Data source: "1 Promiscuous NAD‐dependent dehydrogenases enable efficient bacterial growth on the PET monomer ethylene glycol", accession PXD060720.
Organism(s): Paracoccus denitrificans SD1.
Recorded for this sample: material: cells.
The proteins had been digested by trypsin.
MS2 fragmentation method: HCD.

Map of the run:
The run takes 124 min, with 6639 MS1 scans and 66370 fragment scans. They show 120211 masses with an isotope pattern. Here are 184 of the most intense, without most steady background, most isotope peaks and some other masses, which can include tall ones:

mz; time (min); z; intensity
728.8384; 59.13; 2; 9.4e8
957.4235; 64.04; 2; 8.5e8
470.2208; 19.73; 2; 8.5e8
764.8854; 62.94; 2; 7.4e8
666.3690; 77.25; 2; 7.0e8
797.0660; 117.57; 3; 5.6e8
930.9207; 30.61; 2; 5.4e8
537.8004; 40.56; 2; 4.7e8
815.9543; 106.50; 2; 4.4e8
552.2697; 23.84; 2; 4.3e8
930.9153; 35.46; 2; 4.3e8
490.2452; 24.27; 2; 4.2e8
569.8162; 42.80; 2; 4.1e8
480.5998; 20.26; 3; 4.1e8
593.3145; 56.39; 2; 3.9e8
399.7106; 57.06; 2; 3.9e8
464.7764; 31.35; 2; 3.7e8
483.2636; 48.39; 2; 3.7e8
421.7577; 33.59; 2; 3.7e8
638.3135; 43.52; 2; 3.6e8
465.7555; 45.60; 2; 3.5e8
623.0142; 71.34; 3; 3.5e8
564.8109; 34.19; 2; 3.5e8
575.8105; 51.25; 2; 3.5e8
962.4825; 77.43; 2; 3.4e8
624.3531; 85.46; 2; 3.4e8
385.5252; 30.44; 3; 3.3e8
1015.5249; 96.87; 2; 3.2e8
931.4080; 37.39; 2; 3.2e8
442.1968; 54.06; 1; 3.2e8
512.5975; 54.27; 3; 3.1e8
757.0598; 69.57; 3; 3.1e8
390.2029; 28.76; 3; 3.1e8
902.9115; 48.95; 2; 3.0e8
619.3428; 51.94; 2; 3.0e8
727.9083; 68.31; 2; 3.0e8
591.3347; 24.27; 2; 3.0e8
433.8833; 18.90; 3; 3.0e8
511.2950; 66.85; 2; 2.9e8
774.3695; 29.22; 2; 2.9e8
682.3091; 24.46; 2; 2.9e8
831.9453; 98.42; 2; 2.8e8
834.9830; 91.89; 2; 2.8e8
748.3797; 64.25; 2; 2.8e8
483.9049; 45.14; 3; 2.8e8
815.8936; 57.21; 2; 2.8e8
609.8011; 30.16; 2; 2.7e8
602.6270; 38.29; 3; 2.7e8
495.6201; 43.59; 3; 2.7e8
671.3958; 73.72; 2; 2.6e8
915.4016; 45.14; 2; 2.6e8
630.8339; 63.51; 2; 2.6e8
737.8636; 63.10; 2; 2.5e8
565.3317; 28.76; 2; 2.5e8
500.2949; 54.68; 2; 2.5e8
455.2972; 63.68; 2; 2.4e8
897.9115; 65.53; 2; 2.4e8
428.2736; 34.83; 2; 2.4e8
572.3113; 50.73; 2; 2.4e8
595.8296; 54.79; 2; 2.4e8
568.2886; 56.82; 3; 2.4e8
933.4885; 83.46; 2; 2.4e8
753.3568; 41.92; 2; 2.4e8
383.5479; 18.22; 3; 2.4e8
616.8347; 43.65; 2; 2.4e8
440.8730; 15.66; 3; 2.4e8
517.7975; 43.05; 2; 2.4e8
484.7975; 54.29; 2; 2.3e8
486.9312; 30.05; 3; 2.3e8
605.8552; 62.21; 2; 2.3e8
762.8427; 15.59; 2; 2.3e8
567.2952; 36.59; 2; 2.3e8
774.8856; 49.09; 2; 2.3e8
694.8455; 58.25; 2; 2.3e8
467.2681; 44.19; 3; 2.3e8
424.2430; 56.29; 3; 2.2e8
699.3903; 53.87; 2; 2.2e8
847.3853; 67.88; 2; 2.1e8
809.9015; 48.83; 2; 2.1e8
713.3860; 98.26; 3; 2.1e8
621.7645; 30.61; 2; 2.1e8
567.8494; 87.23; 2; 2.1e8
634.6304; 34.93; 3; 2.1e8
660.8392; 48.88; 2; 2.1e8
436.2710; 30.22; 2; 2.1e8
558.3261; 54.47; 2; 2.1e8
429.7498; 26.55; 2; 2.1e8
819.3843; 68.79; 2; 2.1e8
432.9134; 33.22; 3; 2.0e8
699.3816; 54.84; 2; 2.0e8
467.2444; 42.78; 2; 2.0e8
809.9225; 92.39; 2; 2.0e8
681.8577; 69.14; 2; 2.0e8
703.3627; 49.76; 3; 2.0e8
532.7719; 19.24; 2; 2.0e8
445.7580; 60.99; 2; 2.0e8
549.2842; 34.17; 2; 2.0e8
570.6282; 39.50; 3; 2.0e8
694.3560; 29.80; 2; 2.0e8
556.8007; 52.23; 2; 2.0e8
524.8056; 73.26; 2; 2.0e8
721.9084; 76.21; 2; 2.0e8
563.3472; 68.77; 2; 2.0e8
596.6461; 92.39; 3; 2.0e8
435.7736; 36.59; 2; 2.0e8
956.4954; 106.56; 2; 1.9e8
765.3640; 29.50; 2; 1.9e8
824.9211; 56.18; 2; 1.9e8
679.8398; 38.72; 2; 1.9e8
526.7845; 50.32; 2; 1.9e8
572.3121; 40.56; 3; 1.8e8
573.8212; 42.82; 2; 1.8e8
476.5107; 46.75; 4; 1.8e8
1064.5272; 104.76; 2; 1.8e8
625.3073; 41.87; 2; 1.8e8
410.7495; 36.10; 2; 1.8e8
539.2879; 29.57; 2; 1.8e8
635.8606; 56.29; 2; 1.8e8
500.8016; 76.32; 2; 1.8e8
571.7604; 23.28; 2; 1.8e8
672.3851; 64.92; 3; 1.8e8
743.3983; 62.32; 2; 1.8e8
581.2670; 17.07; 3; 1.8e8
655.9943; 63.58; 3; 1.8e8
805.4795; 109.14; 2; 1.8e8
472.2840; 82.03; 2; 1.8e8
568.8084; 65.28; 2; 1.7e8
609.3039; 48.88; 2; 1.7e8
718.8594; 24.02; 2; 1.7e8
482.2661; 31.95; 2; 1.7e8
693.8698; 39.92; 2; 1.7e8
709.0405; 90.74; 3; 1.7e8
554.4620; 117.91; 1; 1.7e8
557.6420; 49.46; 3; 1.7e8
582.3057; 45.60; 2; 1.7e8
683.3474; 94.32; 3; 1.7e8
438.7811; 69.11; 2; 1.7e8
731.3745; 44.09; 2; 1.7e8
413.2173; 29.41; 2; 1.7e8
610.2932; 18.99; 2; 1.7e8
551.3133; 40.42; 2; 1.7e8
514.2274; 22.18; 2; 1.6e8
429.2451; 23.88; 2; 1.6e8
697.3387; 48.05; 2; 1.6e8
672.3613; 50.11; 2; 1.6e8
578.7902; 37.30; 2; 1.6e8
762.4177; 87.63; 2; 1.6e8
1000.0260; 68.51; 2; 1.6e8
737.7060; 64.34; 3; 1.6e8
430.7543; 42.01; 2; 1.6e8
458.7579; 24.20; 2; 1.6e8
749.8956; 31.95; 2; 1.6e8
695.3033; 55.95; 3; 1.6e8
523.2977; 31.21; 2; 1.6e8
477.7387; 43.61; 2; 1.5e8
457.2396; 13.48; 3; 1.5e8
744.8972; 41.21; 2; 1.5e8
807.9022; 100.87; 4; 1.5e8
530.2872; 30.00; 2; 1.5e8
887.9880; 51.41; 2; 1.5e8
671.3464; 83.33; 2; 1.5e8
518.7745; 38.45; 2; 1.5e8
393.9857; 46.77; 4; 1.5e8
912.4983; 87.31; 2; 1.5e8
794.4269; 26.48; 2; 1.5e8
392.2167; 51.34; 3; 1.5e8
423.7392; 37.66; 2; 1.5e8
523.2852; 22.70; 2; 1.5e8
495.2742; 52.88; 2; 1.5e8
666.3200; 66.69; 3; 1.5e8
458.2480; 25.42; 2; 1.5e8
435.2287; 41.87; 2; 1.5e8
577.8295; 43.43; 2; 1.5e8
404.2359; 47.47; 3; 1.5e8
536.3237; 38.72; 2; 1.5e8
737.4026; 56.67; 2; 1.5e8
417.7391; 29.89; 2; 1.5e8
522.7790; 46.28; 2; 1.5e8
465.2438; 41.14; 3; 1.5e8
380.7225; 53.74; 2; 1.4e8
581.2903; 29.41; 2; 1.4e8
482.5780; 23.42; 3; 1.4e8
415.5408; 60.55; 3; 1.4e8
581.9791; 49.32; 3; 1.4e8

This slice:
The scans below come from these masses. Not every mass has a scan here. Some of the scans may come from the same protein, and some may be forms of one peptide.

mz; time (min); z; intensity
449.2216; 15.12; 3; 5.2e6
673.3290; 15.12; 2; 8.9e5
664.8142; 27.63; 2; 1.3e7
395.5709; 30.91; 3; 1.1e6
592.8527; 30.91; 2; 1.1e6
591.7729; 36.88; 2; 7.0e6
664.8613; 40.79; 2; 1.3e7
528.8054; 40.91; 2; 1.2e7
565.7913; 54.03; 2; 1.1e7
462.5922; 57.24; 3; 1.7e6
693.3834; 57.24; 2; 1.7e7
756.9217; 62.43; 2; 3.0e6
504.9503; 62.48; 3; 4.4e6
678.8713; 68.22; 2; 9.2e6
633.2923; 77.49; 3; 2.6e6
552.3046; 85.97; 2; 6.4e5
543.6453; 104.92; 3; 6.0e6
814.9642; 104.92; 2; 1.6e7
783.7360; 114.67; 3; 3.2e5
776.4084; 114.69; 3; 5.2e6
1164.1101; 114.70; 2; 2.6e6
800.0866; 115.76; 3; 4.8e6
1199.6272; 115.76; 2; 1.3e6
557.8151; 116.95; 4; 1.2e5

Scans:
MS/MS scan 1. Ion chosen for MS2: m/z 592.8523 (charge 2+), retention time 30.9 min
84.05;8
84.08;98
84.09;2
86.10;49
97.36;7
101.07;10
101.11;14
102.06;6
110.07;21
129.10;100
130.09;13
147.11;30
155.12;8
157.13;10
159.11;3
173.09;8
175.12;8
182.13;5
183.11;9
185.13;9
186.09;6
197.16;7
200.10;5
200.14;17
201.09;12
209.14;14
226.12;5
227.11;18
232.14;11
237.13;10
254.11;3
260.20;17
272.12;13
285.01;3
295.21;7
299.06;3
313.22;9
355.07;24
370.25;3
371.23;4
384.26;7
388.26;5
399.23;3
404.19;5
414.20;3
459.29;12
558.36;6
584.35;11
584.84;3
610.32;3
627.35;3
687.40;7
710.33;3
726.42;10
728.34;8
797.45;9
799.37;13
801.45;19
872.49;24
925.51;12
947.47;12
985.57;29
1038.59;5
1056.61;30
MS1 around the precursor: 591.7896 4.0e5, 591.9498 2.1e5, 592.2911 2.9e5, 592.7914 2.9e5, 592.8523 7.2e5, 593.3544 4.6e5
Best candidate: KALANEVAQLK
Conf.: near certain
Annotation: 84.05 [immonium E-H2O], 84.08 [immonium K-NH3], 86.10 [immonium L/I], 101.07 [immonium Q], 101.11 [a1], 102.06 [immonium E], 129.10 [y1-H2O], 130.09 [y1-NH3], 147.11 [y1], 157.13 [internal AL-CO], 182.13 [b2-H2O], 183.11 [b2-NH3], 185.13 [internal AL], 186.09 [internal AN], 200.10 [internal AQ], 200.14 [b2], 260.20 [y2], 295.21 [b3-H2O], 313.22 [b3], 370.25 [y3-H2O], 371.23 [y3-NH3], 384.26 [b4], 388.26 [y3], 399.23 [b8 2+], 414.20 [internal ANEV], 459.29 [y4], 558.36 [y5], 610.32 [b6-NH3], 627.35 [b6], 687.40 [y6], 726.42 [b7], 797.45 [b8], 801.45 [y7], 872.49 [y8], 925.51 [b9], 985.57 [y9], 1038.59 [b10], 1056.61 [y10]

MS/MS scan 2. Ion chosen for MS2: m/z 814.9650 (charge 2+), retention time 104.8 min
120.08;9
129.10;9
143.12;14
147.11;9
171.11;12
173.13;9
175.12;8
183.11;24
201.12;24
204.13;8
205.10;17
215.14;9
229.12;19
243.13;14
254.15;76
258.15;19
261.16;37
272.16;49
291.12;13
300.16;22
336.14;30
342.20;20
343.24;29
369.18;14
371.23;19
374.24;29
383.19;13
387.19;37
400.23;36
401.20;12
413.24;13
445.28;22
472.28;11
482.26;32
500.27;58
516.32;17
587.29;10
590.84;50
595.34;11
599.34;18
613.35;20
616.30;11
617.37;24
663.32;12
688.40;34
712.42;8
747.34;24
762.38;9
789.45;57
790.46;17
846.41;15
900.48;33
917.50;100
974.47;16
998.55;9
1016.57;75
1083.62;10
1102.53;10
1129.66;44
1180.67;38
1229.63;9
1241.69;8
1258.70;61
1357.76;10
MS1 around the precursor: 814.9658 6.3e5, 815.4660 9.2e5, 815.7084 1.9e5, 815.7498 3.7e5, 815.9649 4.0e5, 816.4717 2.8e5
Best candidate: ISAVELVQTATAALGGK
Conf.: near certain
Annotation: 129.10 [y1-H2O], 143.12 [internal AV-CO], 147.11 [y1], 171.11 [internal AV], 173.13 [a2], 183.11 [b2-H2O], 201.12 [b2], 204.13 [y2], 215.14 [internal EL-CO], 229.12 [internal VE], 243.13 [internal EL], 254.15 [b3-H2O], 261.16 [y3], 272.16 [b3], 300.16 [internal AVE], 342.20 [internal VEL], 343.24 [a4], 371.23 [b4], 374.24 [y4], 413.24 [internal AVEL], 445.28 [y5], 472.28 [a5], 482.26 [b5-H2O], 500.27 [b5], 516.32 [y6], 595.34 [b6-H2O], 613.35 [b6], 617.37 [y7], 688.40 [y8], 712.42 [b7], 789.45 [y9], 900.48 [y10-NH3], 917.50 [y10], 998.55 [y11-H2O], 1016.57 [y11], 1129.66 [y12], 1258.70 [y13], 1357.76 [y14]
Probable second peptide in the scan: EKETLESILADIGAGAVMTDPAGR, charge 3, m/z 815.41; its peaks: 175.12 [y1], 258.15 [b2], 387.19 [b3], 400.23 [y4], 616.30 [y6], 747.34 [y7], 846.41 [y8], 974.47 [y10], 1102.53 [y12], 1229.63 [b11]

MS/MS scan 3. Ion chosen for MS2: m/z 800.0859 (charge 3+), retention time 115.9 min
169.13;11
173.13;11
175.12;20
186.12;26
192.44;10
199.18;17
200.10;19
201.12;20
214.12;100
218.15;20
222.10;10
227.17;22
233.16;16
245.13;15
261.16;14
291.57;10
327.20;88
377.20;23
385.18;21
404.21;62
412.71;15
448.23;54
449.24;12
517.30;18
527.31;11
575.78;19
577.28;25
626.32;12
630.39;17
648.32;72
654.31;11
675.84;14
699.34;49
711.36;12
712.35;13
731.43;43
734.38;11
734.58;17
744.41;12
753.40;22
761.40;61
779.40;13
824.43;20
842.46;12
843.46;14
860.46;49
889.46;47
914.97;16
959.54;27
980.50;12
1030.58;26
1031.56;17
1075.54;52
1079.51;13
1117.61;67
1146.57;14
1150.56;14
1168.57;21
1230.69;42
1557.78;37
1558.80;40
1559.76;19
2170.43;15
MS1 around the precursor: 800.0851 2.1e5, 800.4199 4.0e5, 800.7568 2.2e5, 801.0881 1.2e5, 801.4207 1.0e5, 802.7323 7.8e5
Best candidate: AQGGAPSLAAADSAISAVETLIGEKA
Conf.: near certain
Annotation: 200.10 [b2], 201.12 [y2-NH3], 214.12 [internal AAA], 218.15 [y2], 327.20 [internal LAAA], 385.18 [b5], 404.21 [y4], 517.30 [y5], 630.39 [y6], 731.43 [y7], 753.40 [b9], 779.40 [y16-NH3 2+], 824.43 [b10], 842.46 [y8-H2O], 843.46 [y8-NH3], 860.46 [y8], 959.54 [y9], 1030.58 [y10], 1079.51 [b13-H2O], 1117.61 [y11], 1146.57 [b25-NH3 2+], 1150.56 [b14-H2O], 1168.57 [b14], 1230.69 [y12], 1557.78 [y16-NH3]

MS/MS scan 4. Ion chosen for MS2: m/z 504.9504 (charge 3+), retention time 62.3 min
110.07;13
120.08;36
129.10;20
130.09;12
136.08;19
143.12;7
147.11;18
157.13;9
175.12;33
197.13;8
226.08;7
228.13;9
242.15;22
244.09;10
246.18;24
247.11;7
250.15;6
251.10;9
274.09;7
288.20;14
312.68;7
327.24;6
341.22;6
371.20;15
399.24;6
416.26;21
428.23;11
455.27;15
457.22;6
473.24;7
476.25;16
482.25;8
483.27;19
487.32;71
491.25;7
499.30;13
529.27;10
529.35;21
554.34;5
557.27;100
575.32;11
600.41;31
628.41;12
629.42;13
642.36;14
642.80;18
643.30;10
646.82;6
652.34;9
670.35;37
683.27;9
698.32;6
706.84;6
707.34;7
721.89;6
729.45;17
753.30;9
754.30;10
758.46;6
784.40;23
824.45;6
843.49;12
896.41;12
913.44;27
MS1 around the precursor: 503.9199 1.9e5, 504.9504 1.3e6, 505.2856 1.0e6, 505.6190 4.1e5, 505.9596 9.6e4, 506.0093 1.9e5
Best candidate: RVDGELNEIAGIVK
Conf.: near certain
Annotation: 120.08 [b2-NH3 2+], 129.10 [y1-H2O], 130.09 [y1-NH3], 147.11 [y1], 226.08 [internal NE-H2O], 228.13 [internal LN], 242.15 [internal IAG], 244.09 [internal NE], 246.18 [y2], 341.22 [internal AGIV], 371.20 [b3], 428.23 [b4], 457.22 [b8 2+], 487.32 [y5], 529.27 [a5], 557.27 [b5], 600.41 [y6], 642.36 [a6], 652.34 [b6-H2O], 670.35 [b6], 729.45 [y7], 784.40 [b7], 843.49 [y8], 896.41 [b8-NH3], 913.44 [b8]

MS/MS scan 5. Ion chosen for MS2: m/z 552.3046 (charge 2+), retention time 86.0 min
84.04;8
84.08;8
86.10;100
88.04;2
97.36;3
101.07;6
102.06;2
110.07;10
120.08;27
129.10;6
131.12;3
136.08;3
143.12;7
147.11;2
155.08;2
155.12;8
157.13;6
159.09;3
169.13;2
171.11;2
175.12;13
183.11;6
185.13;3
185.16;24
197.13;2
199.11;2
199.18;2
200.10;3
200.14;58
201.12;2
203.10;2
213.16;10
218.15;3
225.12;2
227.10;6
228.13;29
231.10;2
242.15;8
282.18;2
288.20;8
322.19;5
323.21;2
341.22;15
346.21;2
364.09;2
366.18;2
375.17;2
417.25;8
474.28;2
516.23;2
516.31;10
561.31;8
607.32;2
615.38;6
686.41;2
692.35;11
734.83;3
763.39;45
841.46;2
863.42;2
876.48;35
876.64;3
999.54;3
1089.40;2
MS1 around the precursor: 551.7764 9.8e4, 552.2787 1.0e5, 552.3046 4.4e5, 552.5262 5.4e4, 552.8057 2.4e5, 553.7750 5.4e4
Best candidate: NLIAMSWLR
Conf.: near certain
Annotation: 86.10 [immonium L/I], 157.13 [internal IA-CO], 159.09 [immonium W], 175.12 [y1], 185.13 [internal IA], 200.14 [a2], 228.13 [b2], 288.20 [y2], 323.21 [b3-H2O], 341.22 [b3], 474.28 [y3], 561.31 [y4], 692.35 [y5], 763.39 [y6], 876.48 [y7]

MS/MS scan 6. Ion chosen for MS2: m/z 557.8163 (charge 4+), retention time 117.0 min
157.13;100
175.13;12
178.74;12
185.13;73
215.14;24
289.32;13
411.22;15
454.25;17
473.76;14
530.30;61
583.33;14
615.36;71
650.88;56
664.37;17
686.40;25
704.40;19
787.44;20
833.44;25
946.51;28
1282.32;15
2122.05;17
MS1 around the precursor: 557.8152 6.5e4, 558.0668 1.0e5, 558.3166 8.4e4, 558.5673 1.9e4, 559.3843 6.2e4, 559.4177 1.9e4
Best candidate: AIELDITTAAGIILEHLAHAR
Conf.: near certain
Annotation: 157.13 [a2], 185.13 [b2], 215.14 [internal IT], 454.25 [y4], 473.76 [y8 2+], 530.30 [y9 2+], 615.36 [y11 2+], 650.88 [y12 2+], 686.40 [y13 2+], 704.40 [y6], 787.44 [y15 2+], 833.44 [y7], 946.51 [y8]

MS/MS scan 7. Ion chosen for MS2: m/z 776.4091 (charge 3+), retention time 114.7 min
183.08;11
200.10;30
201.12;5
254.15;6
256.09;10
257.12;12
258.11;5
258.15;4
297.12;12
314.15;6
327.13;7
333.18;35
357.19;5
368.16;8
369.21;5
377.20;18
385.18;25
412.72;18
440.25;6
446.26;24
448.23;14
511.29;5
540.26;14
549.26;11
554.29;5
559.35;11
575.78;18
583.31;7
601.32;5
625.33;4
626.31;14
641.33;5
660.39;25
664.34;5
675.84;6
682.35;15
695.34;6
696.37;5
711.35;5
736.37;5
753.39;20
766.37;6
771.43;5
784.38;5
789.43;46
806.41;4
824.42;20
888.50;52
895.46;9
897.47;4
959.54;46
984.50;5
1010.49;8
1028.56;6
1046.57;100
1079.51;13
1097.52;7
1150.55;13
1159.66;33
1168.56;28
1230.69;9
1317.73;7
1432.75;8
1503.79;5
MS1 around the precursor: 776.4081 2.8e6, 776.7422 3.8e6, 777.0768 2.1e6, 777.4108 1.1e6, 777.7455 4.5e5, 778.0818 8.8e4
Compared with scan 3, the neutral mass is about 71.03 Da lighter. Shared peaks include that scan's b2, b5, b9, b10 and b14. Moved by the same mass: scan 3's y4 to 333.18 (y3 here), y5 to 446.26 (y4 here), y6 to 559.35 (y5 here), y7 to 660.39 (y6 here), y8 to 789.43 (y7 here).
Best candidate: AQGGAPSLAAADSAISAVETLIGEK
Conf.: near certain
Annotation: 183.08 [b2-NH3], 200.10 [b2], 201.12 [internal SL], 257.12 [b3], 258.11 [internal AAD], 258.15 [y2-H2O], 297.12 [b4-NH3], 314.15 [b4], 333.18 [y3], 357.19 [a5], 368.16 [b5-NH3], 369.21 [internal APSL], 385.18 [b5], 446.26 [y4], 559.35 [y5], 660.39 [y6], 664.34 [b8-H2O], 682.35 [b8], 753.39 [b9], 771.43 [y7-H2O], 789.43 [y7], 806.41 [b10-H2O], 824.42 [b10], 888.50 [y8], 895.46 [b11], 959.54 [y9], 1010.49 [b12], 1028.56 [y10-H2O], 1046.57 [y10], 1079.51 [b13-H2O], 1097.52 [b13], 1150.55 [b14-H2O], 1159.66 [y11], 1168.56 [b14], 1230.69 [y12], 1317.73 [y13], 1432.75 [y14], 1503.79 [y15]

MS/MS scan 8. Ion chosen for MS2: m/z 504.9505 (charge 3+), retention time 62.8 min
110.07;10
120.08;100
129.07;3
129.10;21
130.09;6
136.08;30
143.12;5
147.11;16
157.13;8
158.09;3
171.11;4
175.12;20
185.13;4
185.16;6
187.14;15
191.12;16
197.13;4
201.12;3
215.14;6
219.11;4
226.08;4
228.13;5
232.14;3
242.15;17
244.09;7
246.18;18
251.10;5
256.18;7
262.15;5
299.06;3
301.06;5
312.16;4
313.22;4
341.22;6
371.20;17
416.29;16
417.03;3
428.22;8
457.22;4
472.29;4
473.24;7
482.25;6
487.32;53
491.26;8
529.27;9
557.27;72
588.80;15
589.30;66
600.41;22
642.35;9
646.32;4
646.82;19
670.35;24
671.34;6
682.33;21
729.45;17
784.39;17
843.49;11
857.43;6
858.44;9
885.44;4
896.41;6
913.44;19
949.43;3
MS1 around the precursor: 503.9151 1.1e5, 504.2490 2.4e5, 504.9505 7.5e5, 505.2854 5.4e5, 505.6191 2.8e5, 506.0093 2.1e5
Same precursor as scan 4 and at about the same time. Shared peaks include scan 4's b8, b8 2+, y1, y2, y5, y6, y7 and y8.
Best candidate: RVDGELNEIAGIVK
Conf.: near certain
Annotation: 120.08 [b2-NH3 2+], 129.07 [internal AG], 129.10 [y1-H2O], 130.09 [y1-NH3], 143.12 [internal GI-CO], 147.11 [y1], 157.13 [internal IA-CO], 171.11 [internal GI], 185.13 [internal IA], 226.08 [internal NE-H2O], 228.13 [internal LN], 242.15 [internal IAG], 244.09 [internal NE], 246.18 [y2], 256.18 [b2], 341.22 [internal AGIV], 371.20 [b3], 416.29 [y4], 428.22 [b4], 457.22 [b8 2+], 487.32 [y5], 529.27 [a5], 557.27 [b5], 600.41 [y6], 642.35 [a6], 670.35 [b6], 729.45 [y7], 784.39 [b7], 843.49 [y8], 885.44 [a8], 896.41 [b8-NH3], 913.44 [b8]

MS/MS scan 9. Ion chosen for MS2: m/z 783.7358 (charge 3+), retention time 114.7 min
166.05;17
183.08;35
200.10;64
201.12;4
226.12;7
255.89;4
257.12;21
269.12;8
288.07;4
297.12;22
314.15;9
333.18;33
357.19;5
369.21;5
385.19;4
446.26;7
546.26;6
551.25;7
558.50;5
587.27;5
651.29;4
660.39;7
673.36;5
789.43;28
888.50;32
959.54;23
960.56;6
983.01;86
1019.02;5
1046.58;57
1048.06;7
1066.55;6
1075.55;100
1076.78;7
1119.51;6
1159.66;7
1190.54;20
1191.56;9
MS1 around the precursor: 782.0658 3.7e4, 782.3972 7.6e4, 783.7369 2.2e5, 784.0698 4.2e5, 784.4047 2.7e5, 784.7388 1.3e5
Relative to scan 7, the neutral mass is about 21.98 Da heavier. Shared peaks include scan 7's y3, y4, y6, y7, y8, y9, y10 and y11. Moved by the same mass: scan 7's b13 to 1119.51, b14 to 1190.54.
Best candidate: AQGGAPSLAAADSAISAVETLIGEK with a sodium ion in place of a proton (+21.982 Da) (unlocalised)
Conf.: very likely
Annotation: 183.08 [b2-NH3], 200.10 [b2], 201.12 [internal SL], 226.12 [internal GAP], 257.12 [b3], 297.12 [b4-NH3], 314.15 [b4], 333.18 [y3], 357.19 [a5], 369.21 [internal APSL], 385.19 [b5], 446.26 [y4], 551.25 [b7-H2O], 660.39 [y6], 789.43 [y7], 888.50 [y8], 959.54 [y9], 983.01 [y20 2+], 1046.58 [y10], 1066.55 [y23-H2O 2+], 1075.55 [y23 2+], 1119.51 [b13], 1159.66 [y11], 1190.54 [b14]

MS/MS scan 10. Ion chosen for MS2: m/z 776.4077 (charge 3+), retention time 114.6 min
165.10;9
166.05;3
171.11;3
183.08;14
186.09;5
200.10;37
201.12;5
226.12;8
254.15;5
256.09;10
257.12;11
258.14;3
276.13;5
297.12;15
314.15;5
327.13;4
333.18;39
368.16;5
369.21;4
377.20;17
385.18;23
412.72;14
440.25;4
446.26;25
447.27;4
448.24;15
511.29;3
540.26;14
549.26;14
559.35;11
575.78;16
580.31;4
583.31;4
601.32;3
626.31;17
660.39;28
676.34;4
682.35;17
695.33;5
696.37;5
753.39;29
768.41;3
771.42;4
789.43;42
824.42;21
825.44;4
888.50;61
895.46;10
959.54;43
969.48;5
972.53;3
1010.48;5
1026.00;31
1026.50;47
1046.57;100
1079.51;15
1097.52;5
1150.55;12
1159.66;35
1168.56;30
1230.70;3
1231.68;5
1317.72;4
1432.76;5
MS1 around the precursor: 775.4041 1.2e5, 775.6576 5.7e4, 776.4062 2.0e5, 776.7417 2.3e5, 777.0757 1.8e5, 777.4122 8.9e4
The same precursor as scan 7 and at about the same time. Shared peaks include that scan's y7, y8, y9, y10, y11, y12, y13 and y14.
Best candidate: AQGGAPSLAAADSAISAVETLIGEK
Conf.: near certain
Annotation: 171.11 [internal AV], 183.08 [b2-NH3], 186.09 [internal QG], 200.10 [b2], 201.12 [internal SL], 226.12 [internal GAP], 257.12 [b3], 258.14 [y2-H2O], 297.12 [b4-NH3], 314.15 [b4], 333.18 [y3], 368.16 [b5-NH3], 369.21 [internal APSL], 385.18 [b5], 440.25 [internal PSLAA], 446.26 [y4], 559.35 [y5], 660.39 [y6], 682.35 [b8], 753.39 [b9], 771.42 [y7-H2O], 789.43 [y7], 824.42 [b10], 888.50 [y8], 895.46 [b11], 959.54 [y9], 1010.48 [b12], 1046.57 [y10], 1079.51 [b13-H2O], 1097.52 [b13], 1150.55 [b14-H2O], 1159.66 [y11], 1168.56 [b14], 1230.70 [y12], 1317.72 [y13], 1432.76 [y14]

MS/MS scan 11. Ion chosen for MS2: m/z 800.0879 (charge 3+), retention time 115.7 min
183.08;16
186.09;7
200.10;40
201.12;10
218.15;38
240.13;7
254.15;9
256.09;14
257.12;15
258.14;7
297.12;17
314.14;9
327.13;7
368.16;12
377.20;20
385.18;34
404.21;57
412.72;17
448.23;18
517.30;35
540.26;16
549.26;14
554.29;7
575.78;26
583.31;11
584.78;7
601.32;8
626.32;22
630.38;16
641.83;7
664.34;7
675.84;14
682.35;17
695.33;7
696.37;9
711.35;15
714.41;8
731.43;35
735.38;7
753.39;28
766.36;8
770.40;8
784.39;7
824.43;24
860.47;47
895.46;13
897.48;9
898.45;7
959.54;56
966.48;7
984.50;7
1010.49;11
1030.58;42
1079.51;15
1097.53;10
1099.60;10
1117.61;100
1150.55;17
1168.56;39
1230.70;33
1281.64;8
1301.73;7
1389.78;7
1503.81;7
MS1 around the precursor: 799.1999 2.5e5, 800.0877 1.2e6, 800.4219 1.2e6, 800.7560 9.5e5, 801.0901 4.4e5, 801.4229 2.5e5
The same precursor as scan 3 and at about the same time. Shared peaks include scan 3's y5, y6, y7, y8, y9, y10, y11 and y12.
Best candidate: AQGGAPSLAAADSAISAVETLIGEKA
Conf.: near certain
Annotation: 183.08 [b2-NH3], 186.09 [internal QG], 200.10 [b2], 201.12 [y2-NH3], 218.15 [y2], 240.13 [internal EK-H2O], 257.12 [b3], 258.14 [internal EK], 297.12 [b4-NH3], 314.14 [b4], 368.16 [b5-NH3], 385.18 [b5], 404.21 [y4], 517.30 [y5], 630.38 [y6], 664.34 [b8-H2O], 682.35 [b8], 731.43 [y7], 735.38 [b9-H2O], 753.39 [b9], 824.43 [b10], 860.47 [y8], 895.46 [b11], 959.54 [y9], 1010.49 [b12], 1030.58 [y10], 1079.51 [b13-H2O], 1097.53 [b13], 1099.60 [y11-H2O], 1117.61 [y11], 1150.55 [b14-H2O], 1168.56 [b14], 1230.70 [y12], 1281.64 [b15], 1301.73 [y13]

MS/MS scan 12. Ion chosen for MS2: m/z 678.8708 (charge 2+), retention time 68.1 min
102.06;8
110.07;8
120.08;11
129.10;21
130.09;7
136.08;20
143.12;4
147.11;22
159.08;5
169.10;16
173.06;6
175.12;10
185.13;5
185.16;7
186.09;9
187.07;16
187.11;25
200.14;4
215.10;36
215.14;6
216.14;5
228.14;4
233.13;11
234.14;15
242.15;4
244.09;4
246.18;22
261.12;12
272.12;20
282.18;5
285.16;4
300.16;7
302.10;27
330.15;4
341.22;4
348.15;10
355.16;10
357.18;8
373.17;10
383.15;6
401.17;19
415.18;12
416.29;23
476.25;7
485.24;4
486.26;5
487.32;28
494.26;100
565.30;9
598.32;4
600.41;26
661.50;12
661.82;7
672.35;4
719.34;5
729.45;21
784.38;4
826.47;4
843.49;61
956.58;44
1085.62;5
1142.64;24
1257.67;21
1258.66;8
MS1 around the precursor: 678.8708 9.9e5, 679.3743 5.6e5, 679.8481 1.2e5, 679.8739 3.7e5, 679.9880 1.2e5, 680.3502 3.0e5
Against scan 4, this peptide measures about 156.10 Da lighter. Recurring here: scan 4's y1, y2, y5, y6, y7 and y8. Shifted by that mass: scan 4's b3 to 215.10 (b2 here), b4 to 272.12 (b3 here), b5 to 401.17 (b4 here).
Best candidate: VDGELNEIAGIVK
Conf.: near certain
Annotation: 102.06 [immonium E], 129.10 [y1-H2O], 130.09 [y1-NH3], 147.11 [y1], 159.08 [internal GE-CO], 173.06 [internal DG], 185.13 [internal IA], 187.07 [internal GE], 187.11 [a2], 200.14 [internal LN-CO], 215.10 [b2], 228.14 [internal LN], 242.15 [internal IAG], 244.09 [internal NE], 246.18 [y2], 272.12 [b3], 300.16 [internal GEL], 302.10 [internal DGE], 341.22 [internal AGIV], 357.18 [internal ELN], 373.17 [a4], 383.15 [b4-H2O], 401.17 [b4], 415.18 [internal DGEL], 416.29 [y4], 487.32 [y5], 600.41 [y6], 729.45 [y7], 826.47 [y8-NH3], 843.49 [y8], 956.58 [y9], 1085.62 [y10], 1142.64 [y11], 1257.67 [y12]

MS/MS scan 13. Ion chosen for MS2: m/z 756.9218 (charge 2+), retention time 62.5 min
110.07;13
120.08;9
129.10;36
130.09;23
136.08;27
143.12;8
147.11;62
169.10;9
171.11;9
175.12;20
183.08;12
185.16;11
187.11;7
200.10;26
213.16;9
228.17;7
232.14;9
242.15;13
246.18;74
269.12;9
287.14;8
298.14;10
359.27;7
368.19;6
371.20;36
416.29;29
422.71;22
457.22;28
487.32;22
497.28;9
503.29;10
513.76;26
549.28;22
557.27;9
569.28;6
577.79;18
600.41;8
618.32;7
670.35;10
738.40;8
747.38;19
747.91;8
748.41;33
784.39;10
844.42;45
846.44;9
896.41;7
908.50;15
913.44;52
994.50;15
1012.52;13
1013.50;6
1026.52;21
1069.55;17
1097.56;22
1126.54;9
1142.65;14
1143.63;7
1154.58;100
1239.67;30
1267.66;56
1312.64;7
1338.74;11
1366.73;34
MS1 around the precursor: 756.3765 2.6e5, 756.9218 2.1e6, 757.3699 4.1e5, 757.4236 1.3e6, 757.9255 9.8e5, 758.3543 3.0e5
Same neutral mass as scan 4, in a different charge state and at about the same time. The peaks in common include scan 4's b6, b7, b8, b8 2+, y1, y2, y5 and y6.
Best candidate: RVDGELNEIAGIVK
Conf.: near certain
Annotation: 129.10 [y1-H2O], 130.09 [y1-NH3], 143.12 [internal GI-CO], 147.11 [y1], 171.11 [internal GI], 185.16 [internal IV-CO], 213.16 [internal IV], 228.17 [y2-H2O], 242.15 [internal IAG], 246.18 [y2], 359.27 [y3], 371.20 [b3], 416.29 [y4], 457.22 [b8 2+], 487.32 [y5], 513.76 [b9 2+], 549.28 [b10 2+], 557.27 [b5], 569.28 [b11-NH3 2+], 577.79 [b11 2+], 600.41 [y6], 670.35 [b6], 748.41 [prec-NH3 2+], 784.39 [b7], 896.41 [b8-NH3], 913.44 [b8], 1026.52 [b9], 1097.56 [b10], 1142.65 [y11], 1154.58 [b11], 1239.67 [y12-H2O], 1267.66 [b12], 1338.74 [y13-H2O], 1366.73 [b13]

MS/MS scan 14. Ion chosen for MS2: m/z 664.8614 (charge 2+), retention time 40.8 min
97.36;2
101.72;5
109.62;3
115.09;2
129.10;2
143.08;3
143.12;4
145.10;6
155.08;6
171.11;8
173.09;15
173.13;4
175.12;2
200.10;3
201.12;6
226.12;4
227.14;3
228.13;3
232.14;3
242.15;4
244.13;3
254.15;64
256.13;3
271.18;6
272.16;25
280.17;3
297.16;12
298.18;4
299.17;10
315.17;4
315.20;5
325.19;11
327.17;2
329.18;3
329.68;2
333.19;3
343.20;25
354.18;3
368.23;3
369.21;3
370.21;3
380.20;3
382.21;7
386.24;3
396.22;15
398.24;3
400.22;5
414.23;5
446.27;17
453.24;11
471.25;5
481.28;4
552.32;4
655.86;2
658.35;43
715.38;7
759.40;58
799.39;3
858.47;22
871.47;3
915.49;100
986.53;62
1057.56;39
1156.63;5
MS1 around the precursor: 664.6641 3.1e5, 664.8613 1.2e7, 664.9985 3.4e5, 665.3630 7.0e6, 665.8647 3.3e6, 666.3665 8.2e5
Best candidate: ATVAAGVTPDLTGR
Conf.: near certain
Annotation: 115.09 [internal AA-CO], 143.08 [internal AA], 143.12 [internal VA-CO], 145.10 [a2], 155.08 [b2-H2O], 171.11 [internal VA], 173.09 [b2], 173.13 [internal TV-CO], 175.12 [y1], 200.10 [internal AAG], 201.12 [internal TV], 228.13 [internal AGV], 232.14 [y2], 242.15 [internal VAA], 254.15 [b3-H2O], 272.16 [b3], 280.17 [internal VTP-H2O], 298.18 [internal VTP], 299.17 [internal VAAG], 315.20 [a4], 325.19 [b4-H2O], 329.18 [internal AGVT], 333.19 [y3], 343.20 [b4], 380.20 [y7 2+], 386.24 [a5], 396.22 [b5-H2O], 414.23 [b5], 446.27 [y4], 453.24 [b6-H2O], 471.25 [b6], 552.32 [b7-H2O], 655.86 [prec-H2O 2+], 658.35 [y6], 759.40 [y7], 858.47 [y8], 915.49 [y9], 986.53 [y10], 1057.56 [y11], 1156.63 [y12]

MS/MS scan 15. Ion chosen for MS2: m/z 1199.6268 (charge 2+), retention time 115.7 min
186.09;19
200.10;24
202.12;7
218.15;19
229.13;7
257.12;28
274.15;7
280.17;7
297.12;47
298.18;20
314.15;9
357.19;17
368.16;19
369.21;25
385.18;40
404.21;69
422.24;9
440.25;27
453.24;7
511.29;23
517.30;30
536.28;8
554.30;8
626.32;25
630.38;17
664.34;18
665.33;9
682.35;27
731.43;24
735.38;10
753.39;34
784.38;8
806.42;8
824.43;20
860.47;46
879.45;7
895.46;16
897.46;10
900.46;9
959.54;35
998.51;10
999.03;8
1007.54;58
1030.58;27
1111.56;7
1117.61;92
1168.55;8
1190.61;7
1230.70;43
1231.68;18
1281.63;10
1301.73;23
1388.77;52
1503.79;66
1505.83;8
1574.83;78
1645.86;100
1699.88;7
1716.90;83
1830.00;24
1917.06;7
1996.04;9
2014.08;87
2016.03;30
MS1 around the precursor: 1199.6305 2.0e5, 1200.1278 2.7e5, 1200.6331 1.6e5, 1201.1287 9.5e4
The same neutral mass as scan 11, at another charge and at about the same time. Shared peaks include scan 11's y6, y7, y8, y9, y10, y11, y12 and y13.
Best candidate: AQGGAPSLAAADSAISAVETLIGEKA
Conf.: near certain
Annotation: 186.09 [internal QG], 200.10 [b2], 218.15 [y2], 229.13 [a3], 257.12 [b3], 280.17 [internal PSL-H2O], 297.12 [b4-NH3], 298.18 [internal PSL], 314.15 [b4], 357.19 [a5], 368.16 [b5-NH3], 369.21 [internal APSL], 385.18 [b5], 404.21 [y4], 440.25 [internal PSLAA], 511.29 [internal PSLAAA], 517.30 [y5], 630.38 [y6], 664.34 [b8-H2O], 665.33 [b8-NH3], 682.35 [b8], 731.43 [y7], 735.38 [b9-H2O], 753.39 [b9], 806.42 [b10-H2O], 824.43 [b10], 860.47 [y8], 895.46 [b11], 959.54 [y9], 999.03 [y21-NH3 2+], 1007.54 [y21 2+], 1030.58 [y10], 1117.61 [y11], 1168.55 [b14], 1190.61 [prec-H2O 2+], 1230.70 [y12], 1281.63 [b15], 1301.73 [y13], 1388.77 [y14], 1503.79 [y15], 1574.83 [y16], 1645.86 [y17], 1699.88 [y18-NH3], 1716.90 [y18], 1830.00 [y19], 1996.04 [y21-H2O], 2014.08 [y21]

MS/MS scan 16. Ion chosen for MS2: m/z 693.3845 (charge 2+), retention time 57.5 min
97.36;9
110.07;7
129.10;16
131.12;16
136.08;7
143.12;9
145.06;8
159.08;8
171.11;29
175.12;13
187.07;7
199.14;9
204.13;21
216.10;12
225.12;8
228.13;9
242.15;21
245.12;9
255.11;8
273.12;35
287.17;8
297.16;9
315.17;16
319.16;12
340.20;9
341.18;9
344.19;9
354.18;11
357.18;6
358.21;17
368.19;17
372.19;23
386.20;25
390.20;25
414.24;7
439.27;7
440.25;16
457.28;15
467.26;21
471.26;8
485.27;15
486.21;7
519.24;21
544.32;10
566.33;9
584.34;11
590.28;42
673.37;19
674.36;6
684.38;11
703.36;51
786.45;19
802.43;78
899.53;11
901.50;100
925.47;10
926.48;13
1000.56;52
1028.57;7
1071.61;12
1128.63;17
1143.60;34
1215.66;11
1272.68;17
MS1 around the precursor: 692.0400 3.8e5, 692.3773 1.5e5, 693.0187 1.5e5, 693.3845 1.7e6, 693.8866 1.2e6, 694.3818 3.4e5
Best candidate: LGSGAVVVLAEADGK
Conf.: near certain
Annotation: 129.10 [y1-H2O], 143.12 [a2], 145.06 [internal GS], 159.08 [internal AD-CO], 171.11 [b2], 187.07 [internal AD], 199.14 [internal VV], 204.13 [y2], 216.10 [internal SGA], 228.13 [internal GAV], 273.12 [internal GSGA], 287.17 [a4], 297.16 [b4-H2O], 315.17 [b4], 319.16 [y3], 358.21 [a5], 368.19 [b5-H2O], 372.19 [y4-H2O], 386.20 [b5], 390.20 [y4], 457.28 [a6], 467.26 [b6-H2O], 485.27 [b6], 519.24 [y5], 566.33 [b7-H2O], 584.34 [b7], 590.28 [y6], 684.38 [prec-H2O 2+], 703.36 [y7], 802.43 [y8], 901.50 [y9], 1000.56 [y10], 1071.61 [y11], 1128.63 [y12], 1215.66 [y13], 1272.68 [y14]

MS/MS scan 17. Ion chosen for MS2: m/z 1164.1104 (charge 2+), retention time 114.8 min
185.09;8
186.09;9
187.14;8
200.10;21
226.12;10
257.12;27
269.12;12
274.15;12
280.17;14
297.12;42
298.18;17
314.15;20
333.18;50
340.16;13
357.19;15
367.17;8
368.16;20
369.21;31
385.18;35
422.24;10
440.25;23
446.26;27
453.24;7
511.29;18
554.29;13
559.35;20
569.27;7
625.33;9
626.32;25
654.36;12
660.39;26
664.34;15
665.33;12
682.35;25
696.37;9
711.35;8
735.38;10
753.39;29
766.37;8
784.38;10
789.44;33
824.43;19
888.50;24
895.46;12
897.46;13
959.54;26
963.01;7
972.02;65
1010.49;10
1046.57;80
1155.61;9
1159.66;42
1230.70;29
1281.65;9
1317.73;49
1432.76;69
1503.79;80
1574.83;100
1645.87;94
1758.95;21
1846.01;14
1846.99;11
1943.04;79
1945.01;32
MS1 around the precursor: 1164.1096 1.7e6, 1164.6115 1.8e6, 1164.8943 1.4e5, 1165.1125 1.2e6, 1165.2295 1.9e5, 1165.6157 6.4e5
Same neutral mass as scan 7, in a different charge state and at about the same time. Recurring here: scan 7's y8, y9, y10, y11, y12, y13, y14 and y15.
Best candidate: AQGGAPSLAAADSAISAVETLIGEK
Conf.: near certain
Annotation: 185.09 [internal PS], 186.09 [internal QG], 200.10 [b2], 226.12 [internal GAP], 257.12 [b3], 280.17 [internal PSL-H2O], 297.12 [b4-NH3], 298.18 [internal PSL], 314.15 [b4], 333.18 [y3], 357.19 [a5], 367.17 [b5-H2O], 368.16 [b5-NH3], 369.21 [internal APSL], 385.18 [b5], 440.25 [internal PSLAA], 446.26 [y4], 511.29 [internal PSLAAA], 559.35 [y5], 569.27 [b7], 654.36 [a8], 660.39 [y6], 664.34 [b8-H2O], 682.35 [b8], 735.38 [b9-H2O], 753.39 [b9], 789.44 [y7], 824.43 [b10], 888.50 [y8], 895.46 [b11], 959.54 [y9], 963.01 [y20-H2O 2+], 972.02 [y20 2+], 1010.49 [b12], 1046.57 [y10], 1155.61 [prec-NH3 2+], 1159.66 [y11], 1230.70 [y12], 1281.65 [b15], 1317.73 [y13], 1432.76 [y14], 1503.79 [y15], 1574.83 [y16], 1645.87 [y17], 1758.95 [y18], 1943.04 [y20]

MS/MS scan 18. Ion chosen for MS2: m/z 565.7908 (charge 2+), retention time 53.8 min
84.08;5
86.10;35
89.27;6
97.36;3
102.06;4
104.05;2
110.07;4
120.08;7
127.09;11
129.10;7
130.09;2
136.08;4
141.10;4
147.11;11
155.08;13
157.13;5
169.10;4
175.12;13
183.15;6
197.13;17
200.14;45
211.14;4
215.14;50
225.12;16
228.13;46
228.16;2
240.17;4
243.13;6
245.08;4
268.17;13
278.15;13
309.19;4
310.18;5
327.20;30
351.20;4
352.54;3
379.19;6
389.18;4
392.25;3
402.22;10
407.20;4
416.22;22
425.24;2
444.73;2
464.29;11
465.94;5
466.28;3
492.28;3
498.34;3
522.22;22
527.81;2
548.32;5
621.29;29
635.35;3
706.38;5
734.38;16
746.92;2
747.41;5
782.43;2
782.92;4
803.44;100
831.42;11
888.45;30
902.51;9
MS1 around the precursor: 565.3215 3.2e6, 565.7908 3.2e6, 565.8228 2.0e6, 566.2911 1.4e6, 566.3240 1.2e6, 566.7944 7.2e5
Best candidate: ELGPLVDEMK
Conf.: near certain
Annotation: 84.08 [immonium K-NH3], 86.10 [immonium L/I], 102.06 [a1], 104.05 [immonium M], 127.09 [internal GP-CO], 129.10 [y1-H2O], 130.09 [y1-NH3], 147.11 [y1], 155.08 [internal GP], 183.15 [internal PL-CO], 211.14 [internal PL], 215.14 [a2], 225.12 [b2-H2O], 243.13 [b2], 245.08 [internal DE], 268.17 [internal LGP], 278.15 [y2], 379.19 [b4-H2O], 389.18 [y3-H2O], 407.20 [y3], 416.22 [y7 2+], 425.24 [internal PLVD], 444.73 [y8 2+], 492.28 [b5-H2O], 522.22 [y4], 621.29 [y5], 706.38 [b7-H2O], 734.38 [y6], 831.42 [y7], 888.45 [y8]

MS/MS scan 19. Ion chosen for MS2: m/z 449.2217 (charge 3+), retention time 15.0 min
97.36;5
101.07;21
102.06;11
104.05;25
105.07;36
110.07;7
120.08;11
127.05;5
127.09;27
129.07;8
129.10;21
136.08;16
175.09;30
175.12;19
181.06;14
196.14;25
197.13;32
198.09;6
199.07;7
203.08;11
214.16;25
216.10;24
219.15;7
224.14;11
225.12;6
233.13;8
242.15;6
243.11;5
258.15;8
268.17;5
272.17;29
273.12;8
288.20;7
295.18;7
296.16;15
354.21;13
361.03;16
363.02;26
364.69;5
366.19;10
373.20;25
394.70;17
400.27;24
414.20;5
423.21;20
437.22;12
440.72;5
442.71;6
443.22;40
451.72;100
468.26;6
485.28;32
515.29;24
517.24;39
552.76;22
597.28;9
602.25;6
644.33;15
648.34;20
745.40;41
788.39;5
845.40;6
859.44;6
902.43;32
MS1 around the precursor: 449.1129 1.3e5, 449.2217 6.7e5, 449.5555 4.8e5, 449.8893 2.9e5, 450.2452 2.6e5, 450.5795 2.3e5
Best candidate: QLAMGGGSEDKPR
Conf.: near certain
Annotation: 101.07 [a1], 102.06 [immonium E], 104.05 [immonium M], 175.09 [internal AM-CO], 175.12 [y1], 203.08 [internal AM], 214.16 [a2], 224.14 [b2-H2O], 225.12 [b2-NH3], 242.15 [b2], 258.15 [y4 2+], 272.17 [y2], 295.18 [b3-H2O], 296.16 [b3-NH3], 366.19 [y6 2+], 394.70 [y7 2+], 400.27 [y3], 414.20 [y8-H2O 2+], 423.21 [y8 2+], 442.71 [y9-H2O 2+], 443.22 [prec-H2O 3+], 451.72 [y9 2+], 515.29 [y4], 517.24 [y10 2+], 552.76 [y11 2+], 597.28 [b7-H2O], 644.33 [y5], 788.39 [y7], 845.40 [y8], 902.43 [y9]

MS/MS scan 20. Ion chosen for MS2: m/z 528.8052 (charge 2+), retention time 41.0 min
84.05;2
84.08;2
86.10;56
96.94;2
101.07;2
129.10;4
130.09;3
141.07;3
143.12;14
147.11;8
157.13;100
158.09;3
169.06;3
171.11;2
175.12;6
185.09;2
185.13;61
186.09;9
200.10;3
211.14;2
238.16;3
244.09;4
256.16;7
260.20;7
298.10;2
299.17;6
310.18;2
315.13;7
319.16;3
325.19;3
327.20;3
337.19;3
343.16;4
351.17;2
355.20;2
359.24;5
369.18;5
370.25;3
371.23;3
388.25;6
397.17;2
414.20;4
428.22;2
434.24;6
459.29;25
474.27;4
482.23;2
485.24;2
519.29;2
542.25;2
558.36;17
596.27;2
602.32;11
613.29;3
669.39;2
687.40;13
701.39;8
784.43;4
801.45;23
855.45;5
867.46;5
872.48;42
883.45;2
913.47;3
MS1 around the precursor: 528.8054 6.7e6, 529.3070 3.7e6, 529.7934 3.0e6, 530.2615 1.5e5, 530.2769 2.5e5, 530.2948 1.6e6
Against scan 1, the neutral mass is about 128.09 Da lighter. The peaks in common include scan 1's y1, y2, y3, y4, y5, y6, y7 and y8. Shifted by that mass: scan 1's b3 to 185.13 (b2 here), b4 to 256.16 (b3 here).
Best candidate: ALANEVAQLK
Conf.: near certain
Annotation: 84.05 [immonium E-H2O], 84.08 [immonium K-NH3], 86.10 [immonium L/I], 101.07 [immonium Q], 129.10 [y1-H2O], 130.09 [y1-NH3], 143.12 [internal VA-CO], 147.11 [y1], 157.13 [a2], 158.09 [internal AN-CO], 171.11 [internal VA], 185.13 [b2], 186.09 [internal AN], 200.10 [internal AQ], 238.16 [b3-H2O], 244.09 [internal NE], 256.16 [b3], 260.20 [y2], 299.17 [internal LAN], 315.13 [internal ANE], 343.16 [internal NEV], 370.25 [y3-H2O], 371.23 [y3-NH3], 388.25 [y3], 414.20 [internal ANEV], 459.29 [y4], 482.23 [b5-NH3], 558.36 [y5], 669.39 [y6-H2O], 687.40 [y6], 801.45 [y7], 855.45 [y8-NH3], 872.48 [y8]

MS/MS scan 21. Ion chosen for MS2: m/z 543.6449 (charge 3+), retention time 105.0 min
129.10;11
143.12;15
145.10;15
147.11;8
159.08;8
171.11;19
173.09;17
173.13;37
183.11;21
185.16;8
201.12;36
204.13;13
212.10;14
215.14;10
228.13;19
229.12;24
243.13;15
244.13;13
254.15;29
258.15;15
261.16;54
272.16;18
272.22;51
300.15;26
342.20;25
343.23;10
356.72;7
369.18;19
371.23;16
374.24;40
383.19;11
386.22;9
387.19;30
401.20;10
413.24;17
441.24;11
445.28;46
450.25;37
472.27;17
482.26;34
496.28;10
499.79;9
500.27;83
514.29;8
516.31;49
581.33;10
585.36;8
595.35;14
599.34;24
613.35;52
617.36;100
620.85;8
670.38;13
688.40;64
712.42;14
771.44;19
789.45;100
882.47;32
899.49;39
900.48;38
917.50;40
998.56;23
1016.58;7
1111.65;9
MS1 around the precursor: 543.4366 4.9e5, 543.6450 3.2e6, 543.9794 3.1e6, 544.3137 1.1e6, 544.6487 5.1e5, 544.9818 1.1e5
The same neutral mass as scan 2, at another charge and at about the same time. Shared peaks include scan 2's y4, y5, y6, y7, y8, y9, y10 and y11.
Best candidate: ISAVELVQTATAALGGK
Conf.: near certain
Annotation: 129.10 [y1-H2O], 143.12 [internal AV-CO], 145.10 [internal TA-CO], 147.11 [y1], 159.08 [internal SA], 171.11 [internal AV], 173.09 [internal TA], 173.13 [a2], 183.11 [b2-H2O], 201.12 [b2], 204.13 [y2], 215.14 [internal EL-CO], 228.13 [internal VQ], 229.12 [internal VE], 243.13 [internal EL], 244.13 [y3-NH3], 254.15 [b3-H2O], 258.15 [internal SAV], 261.16 [y3], 272.16 [b3], 300.15 [internal AVE], 342.20 [internal VEL], 343.23 [a4], 371.23 [b4], 374.24 [y4], 386.22 [y9-H2O 2+], 387.19 [internal SAVE], 413.24 [internal AVEL], 445.28 [y5], 450.25 [y10-H2O 2+], 472.27 [a5], 482.26 [b5-H2O], 499.79 [y11-H2O 2+], 500.27 [b5], 516.31 [y6], 585.36 [a6], 595.35 [b6-H2O], 613.35 [b6], 617.36 [y7], 620.85 [y13-H2O 2+], 670.38 [y8-H2O], 688.40 [y8], 712.42 [b7], 771.44 [y9-H2O], 789.45 [y9], 899.49 [y10-H2O], 900.48 [y10-NH3], 917.50 [y10], 998.56 [y11-H2O], 1016.58 [y11], 1111.65 [y12-H2O]

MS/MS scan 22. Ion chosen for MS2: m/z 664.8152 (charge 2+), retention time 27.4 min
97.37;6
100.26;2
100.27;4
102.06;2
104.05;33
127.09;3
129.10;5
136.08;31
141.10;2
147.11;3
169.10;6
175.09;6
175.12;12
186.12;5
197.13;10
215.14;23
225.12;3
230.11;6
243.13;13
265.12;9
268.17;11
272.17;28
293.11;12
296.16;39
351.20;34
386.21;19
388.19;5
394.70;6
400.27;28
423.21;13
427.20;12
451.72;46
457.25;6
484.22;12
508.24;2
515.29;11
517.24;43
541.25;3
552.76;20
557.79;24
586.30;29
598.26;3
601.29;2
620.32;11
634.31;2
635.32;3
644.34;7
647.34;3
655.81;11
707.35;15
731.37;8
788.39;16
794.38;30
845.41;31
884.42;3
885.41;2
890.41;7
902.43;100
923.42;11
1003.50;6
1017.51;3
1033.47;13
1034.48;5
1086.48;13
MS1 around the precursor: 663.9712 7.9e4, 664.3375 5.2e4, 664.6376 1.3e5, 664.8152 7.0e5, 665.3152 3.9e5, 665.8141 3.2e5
Compared with scan 19, the neutral mass is about 17.03 Da lighter. Shared peaks include scan 19's y7, y7 2+, y8, y8 2+, y9, y9 2+, y10 2+ and y11 2+. Shifted by that mass: that scan's b2 to 225.12.
Best candidate: (-17.03)-QLAMGGGSEDKPR
Conf.: near certain
Annotation: 102.06 [immonium E], 104.05 [immonium M], 175.12 [y1], 197.13 [a2], 225.12 [b2], 268.17 [a3], 272.17 [y2], 296.16 [b3], 394.70 [y7 2+], 400.27 [y3], 423.21 [y8 2+], 427.20 [b4], 451.72 [y9 2+], 484.22 [b5], 508.24 [y10-H2O 2+], 515.29 [y4], 517.24 [y10 2+], 541.25 [b6], 552.76 [y11 2+], 598.26 [b7], 644.34 [y5], 655.81 [prec-H2O 2+], 731.37 [y6], 788.39 [y7], 845.41 [y8], 884.42 [y9-H2O], 885.41 [y9-NH3], 902.43 [y9], 1033.47 [y10]
Probable second peptide in the scan: EIYESSYAPGGR, charge 2, m/z 664.81; its peaks: 243.13 [b2], 386.21 [y4], 457.25 [y5], 707.35 [y7], 794.38 [y8], 923.42 [y9], 1086.48 [y10]

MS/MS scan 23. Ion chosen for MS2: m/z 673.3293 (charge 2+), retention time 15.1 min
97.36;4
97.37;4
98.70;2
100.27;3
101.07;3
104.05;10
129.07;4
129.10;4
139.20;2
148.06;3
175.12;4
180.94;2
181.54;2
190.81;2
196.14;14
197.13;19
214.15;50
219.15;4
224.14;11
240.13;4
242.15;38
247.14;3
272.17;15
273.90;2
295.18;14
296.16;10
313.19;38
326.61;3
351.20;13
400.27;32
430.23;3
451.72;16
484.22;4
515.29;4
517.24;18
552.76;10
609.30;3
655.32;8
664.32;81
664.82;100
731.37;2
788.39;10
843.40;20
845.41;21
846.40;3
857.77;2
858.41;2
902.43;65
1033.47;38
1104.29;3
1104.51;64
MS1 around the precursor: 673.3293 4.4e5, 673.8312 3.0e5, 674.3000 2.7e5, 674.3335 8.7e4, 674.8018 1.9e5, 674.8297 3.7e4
Same neutral mass as scan 19, at another charge and at about the same time. Recurring here: scan 19's y3, y4, y7, y8, y9, y9 2+, y10 2+ and y11 2+.
Best candidate: QLAMGGGSEDKPR
Conf.: near certain
Annotation: 101.07 [a1], 104.05 [immonium M], 175.12 [y1], 214.15 [a2], 224.14 [b2-H2O], 242.15 [b2], 272.17 [y2], 295.18 [b3-H2O], 296.16 [b3-NH3], 313.19 [b3], 400.27 [y3], 451.72 [y9 2+], 484.22 [b5-NH3], 515.29 [y4], 517.24 [y10 2+], 552.76 [y11 2+], 609.30 [y12 2+], 664.32 [prec-H2O 2+], 664.82 [prec-NH3 2+], 731.37 [y6], 788.39 [y7], 845.41 [y8], 902.43 [y9], 1033.47 [y10], 1104.51 [y11]

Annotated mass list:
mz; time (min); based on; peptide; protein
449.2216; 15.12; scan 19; QLAMGGGSEDKPR; alaS
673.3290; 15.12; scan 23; QLAMGGGSEDKPR; alaS
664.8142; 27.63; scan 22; (-17.03)-QLAMGGGSEDKPR; alaS
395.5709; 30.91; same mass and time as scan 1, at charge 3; KALANEVAQLK; alaS
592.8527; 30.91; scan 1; KALANEVAQLK; alaS
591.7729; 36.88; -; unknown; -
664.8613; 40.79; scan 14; ATVAAGVTPDLTGR; alaS
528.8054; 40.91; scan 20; ALANEVAQLK; alaS
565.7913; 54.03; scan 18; ELGPLVDEMK; alaS
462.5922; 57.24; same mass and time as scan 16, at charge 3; LGSGAVVVLAEADGK; alaS
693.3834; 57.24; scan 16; LGSGAVVVLAEADGK; alaS
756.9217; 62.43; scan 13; RVDGELNEIAGIVK; alaS
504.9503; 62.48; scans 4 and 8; RVDGELNEIAGIVK; alaS
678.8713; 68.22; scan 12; VDGELNEIAGIVK; alaS
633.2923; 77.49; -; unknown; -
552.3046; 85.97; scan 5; NLIAMSWLR; Transcriptional regulator, GntR family (A1B7Z7)
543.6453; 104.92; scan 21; ISAVELVQTATAALGGK; alaS
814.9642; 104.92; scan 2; ISAVELVQTATAALGGK; alaS
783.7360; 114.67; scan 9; AQGGAPSLAAADSAISAVETLIGEK plus a sodium ion in place of a proton (+21.982 Da), site not determined; alaS
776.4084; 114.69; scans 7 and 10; AQGGAPSLAAADSAISAVETLIGEK; alaS
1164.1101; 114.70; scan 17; AQGGAPSLAAADSAISAVETLIGEK; alaS
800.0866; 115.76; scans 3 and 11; AQGGAPSLAAADSAISAVETLIGEKA; alaS
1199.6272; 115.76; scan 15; AQGGAPSLAAADSAISAVETLIGEKA; alaS
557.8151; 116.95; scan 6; AIELDITTAAGIILEHLAHAR; Transcriptional regulator, GntR family (A1B7Z7)

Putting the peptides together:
- Scans 1, 2, 3, 4, 7, 8, 9, 10, 11, 12, 13, 14, 15, 16, 17, 18, 19, 20, 21, 22 and 23: 11 peptides of Alanine--tRNA ligase (alaS, A1AZL6). These scans cover residues 720-733, 751-761, 763-775, 794-803, 806-851 and 860-885 of its 885 residues.
- Scans 5 and 6: 2 peptides of Transcriptional regulator, GntR family (Pden_3573, A1B7Z7). These scans cover residues 162-170 and 213-233 of its 237 residues.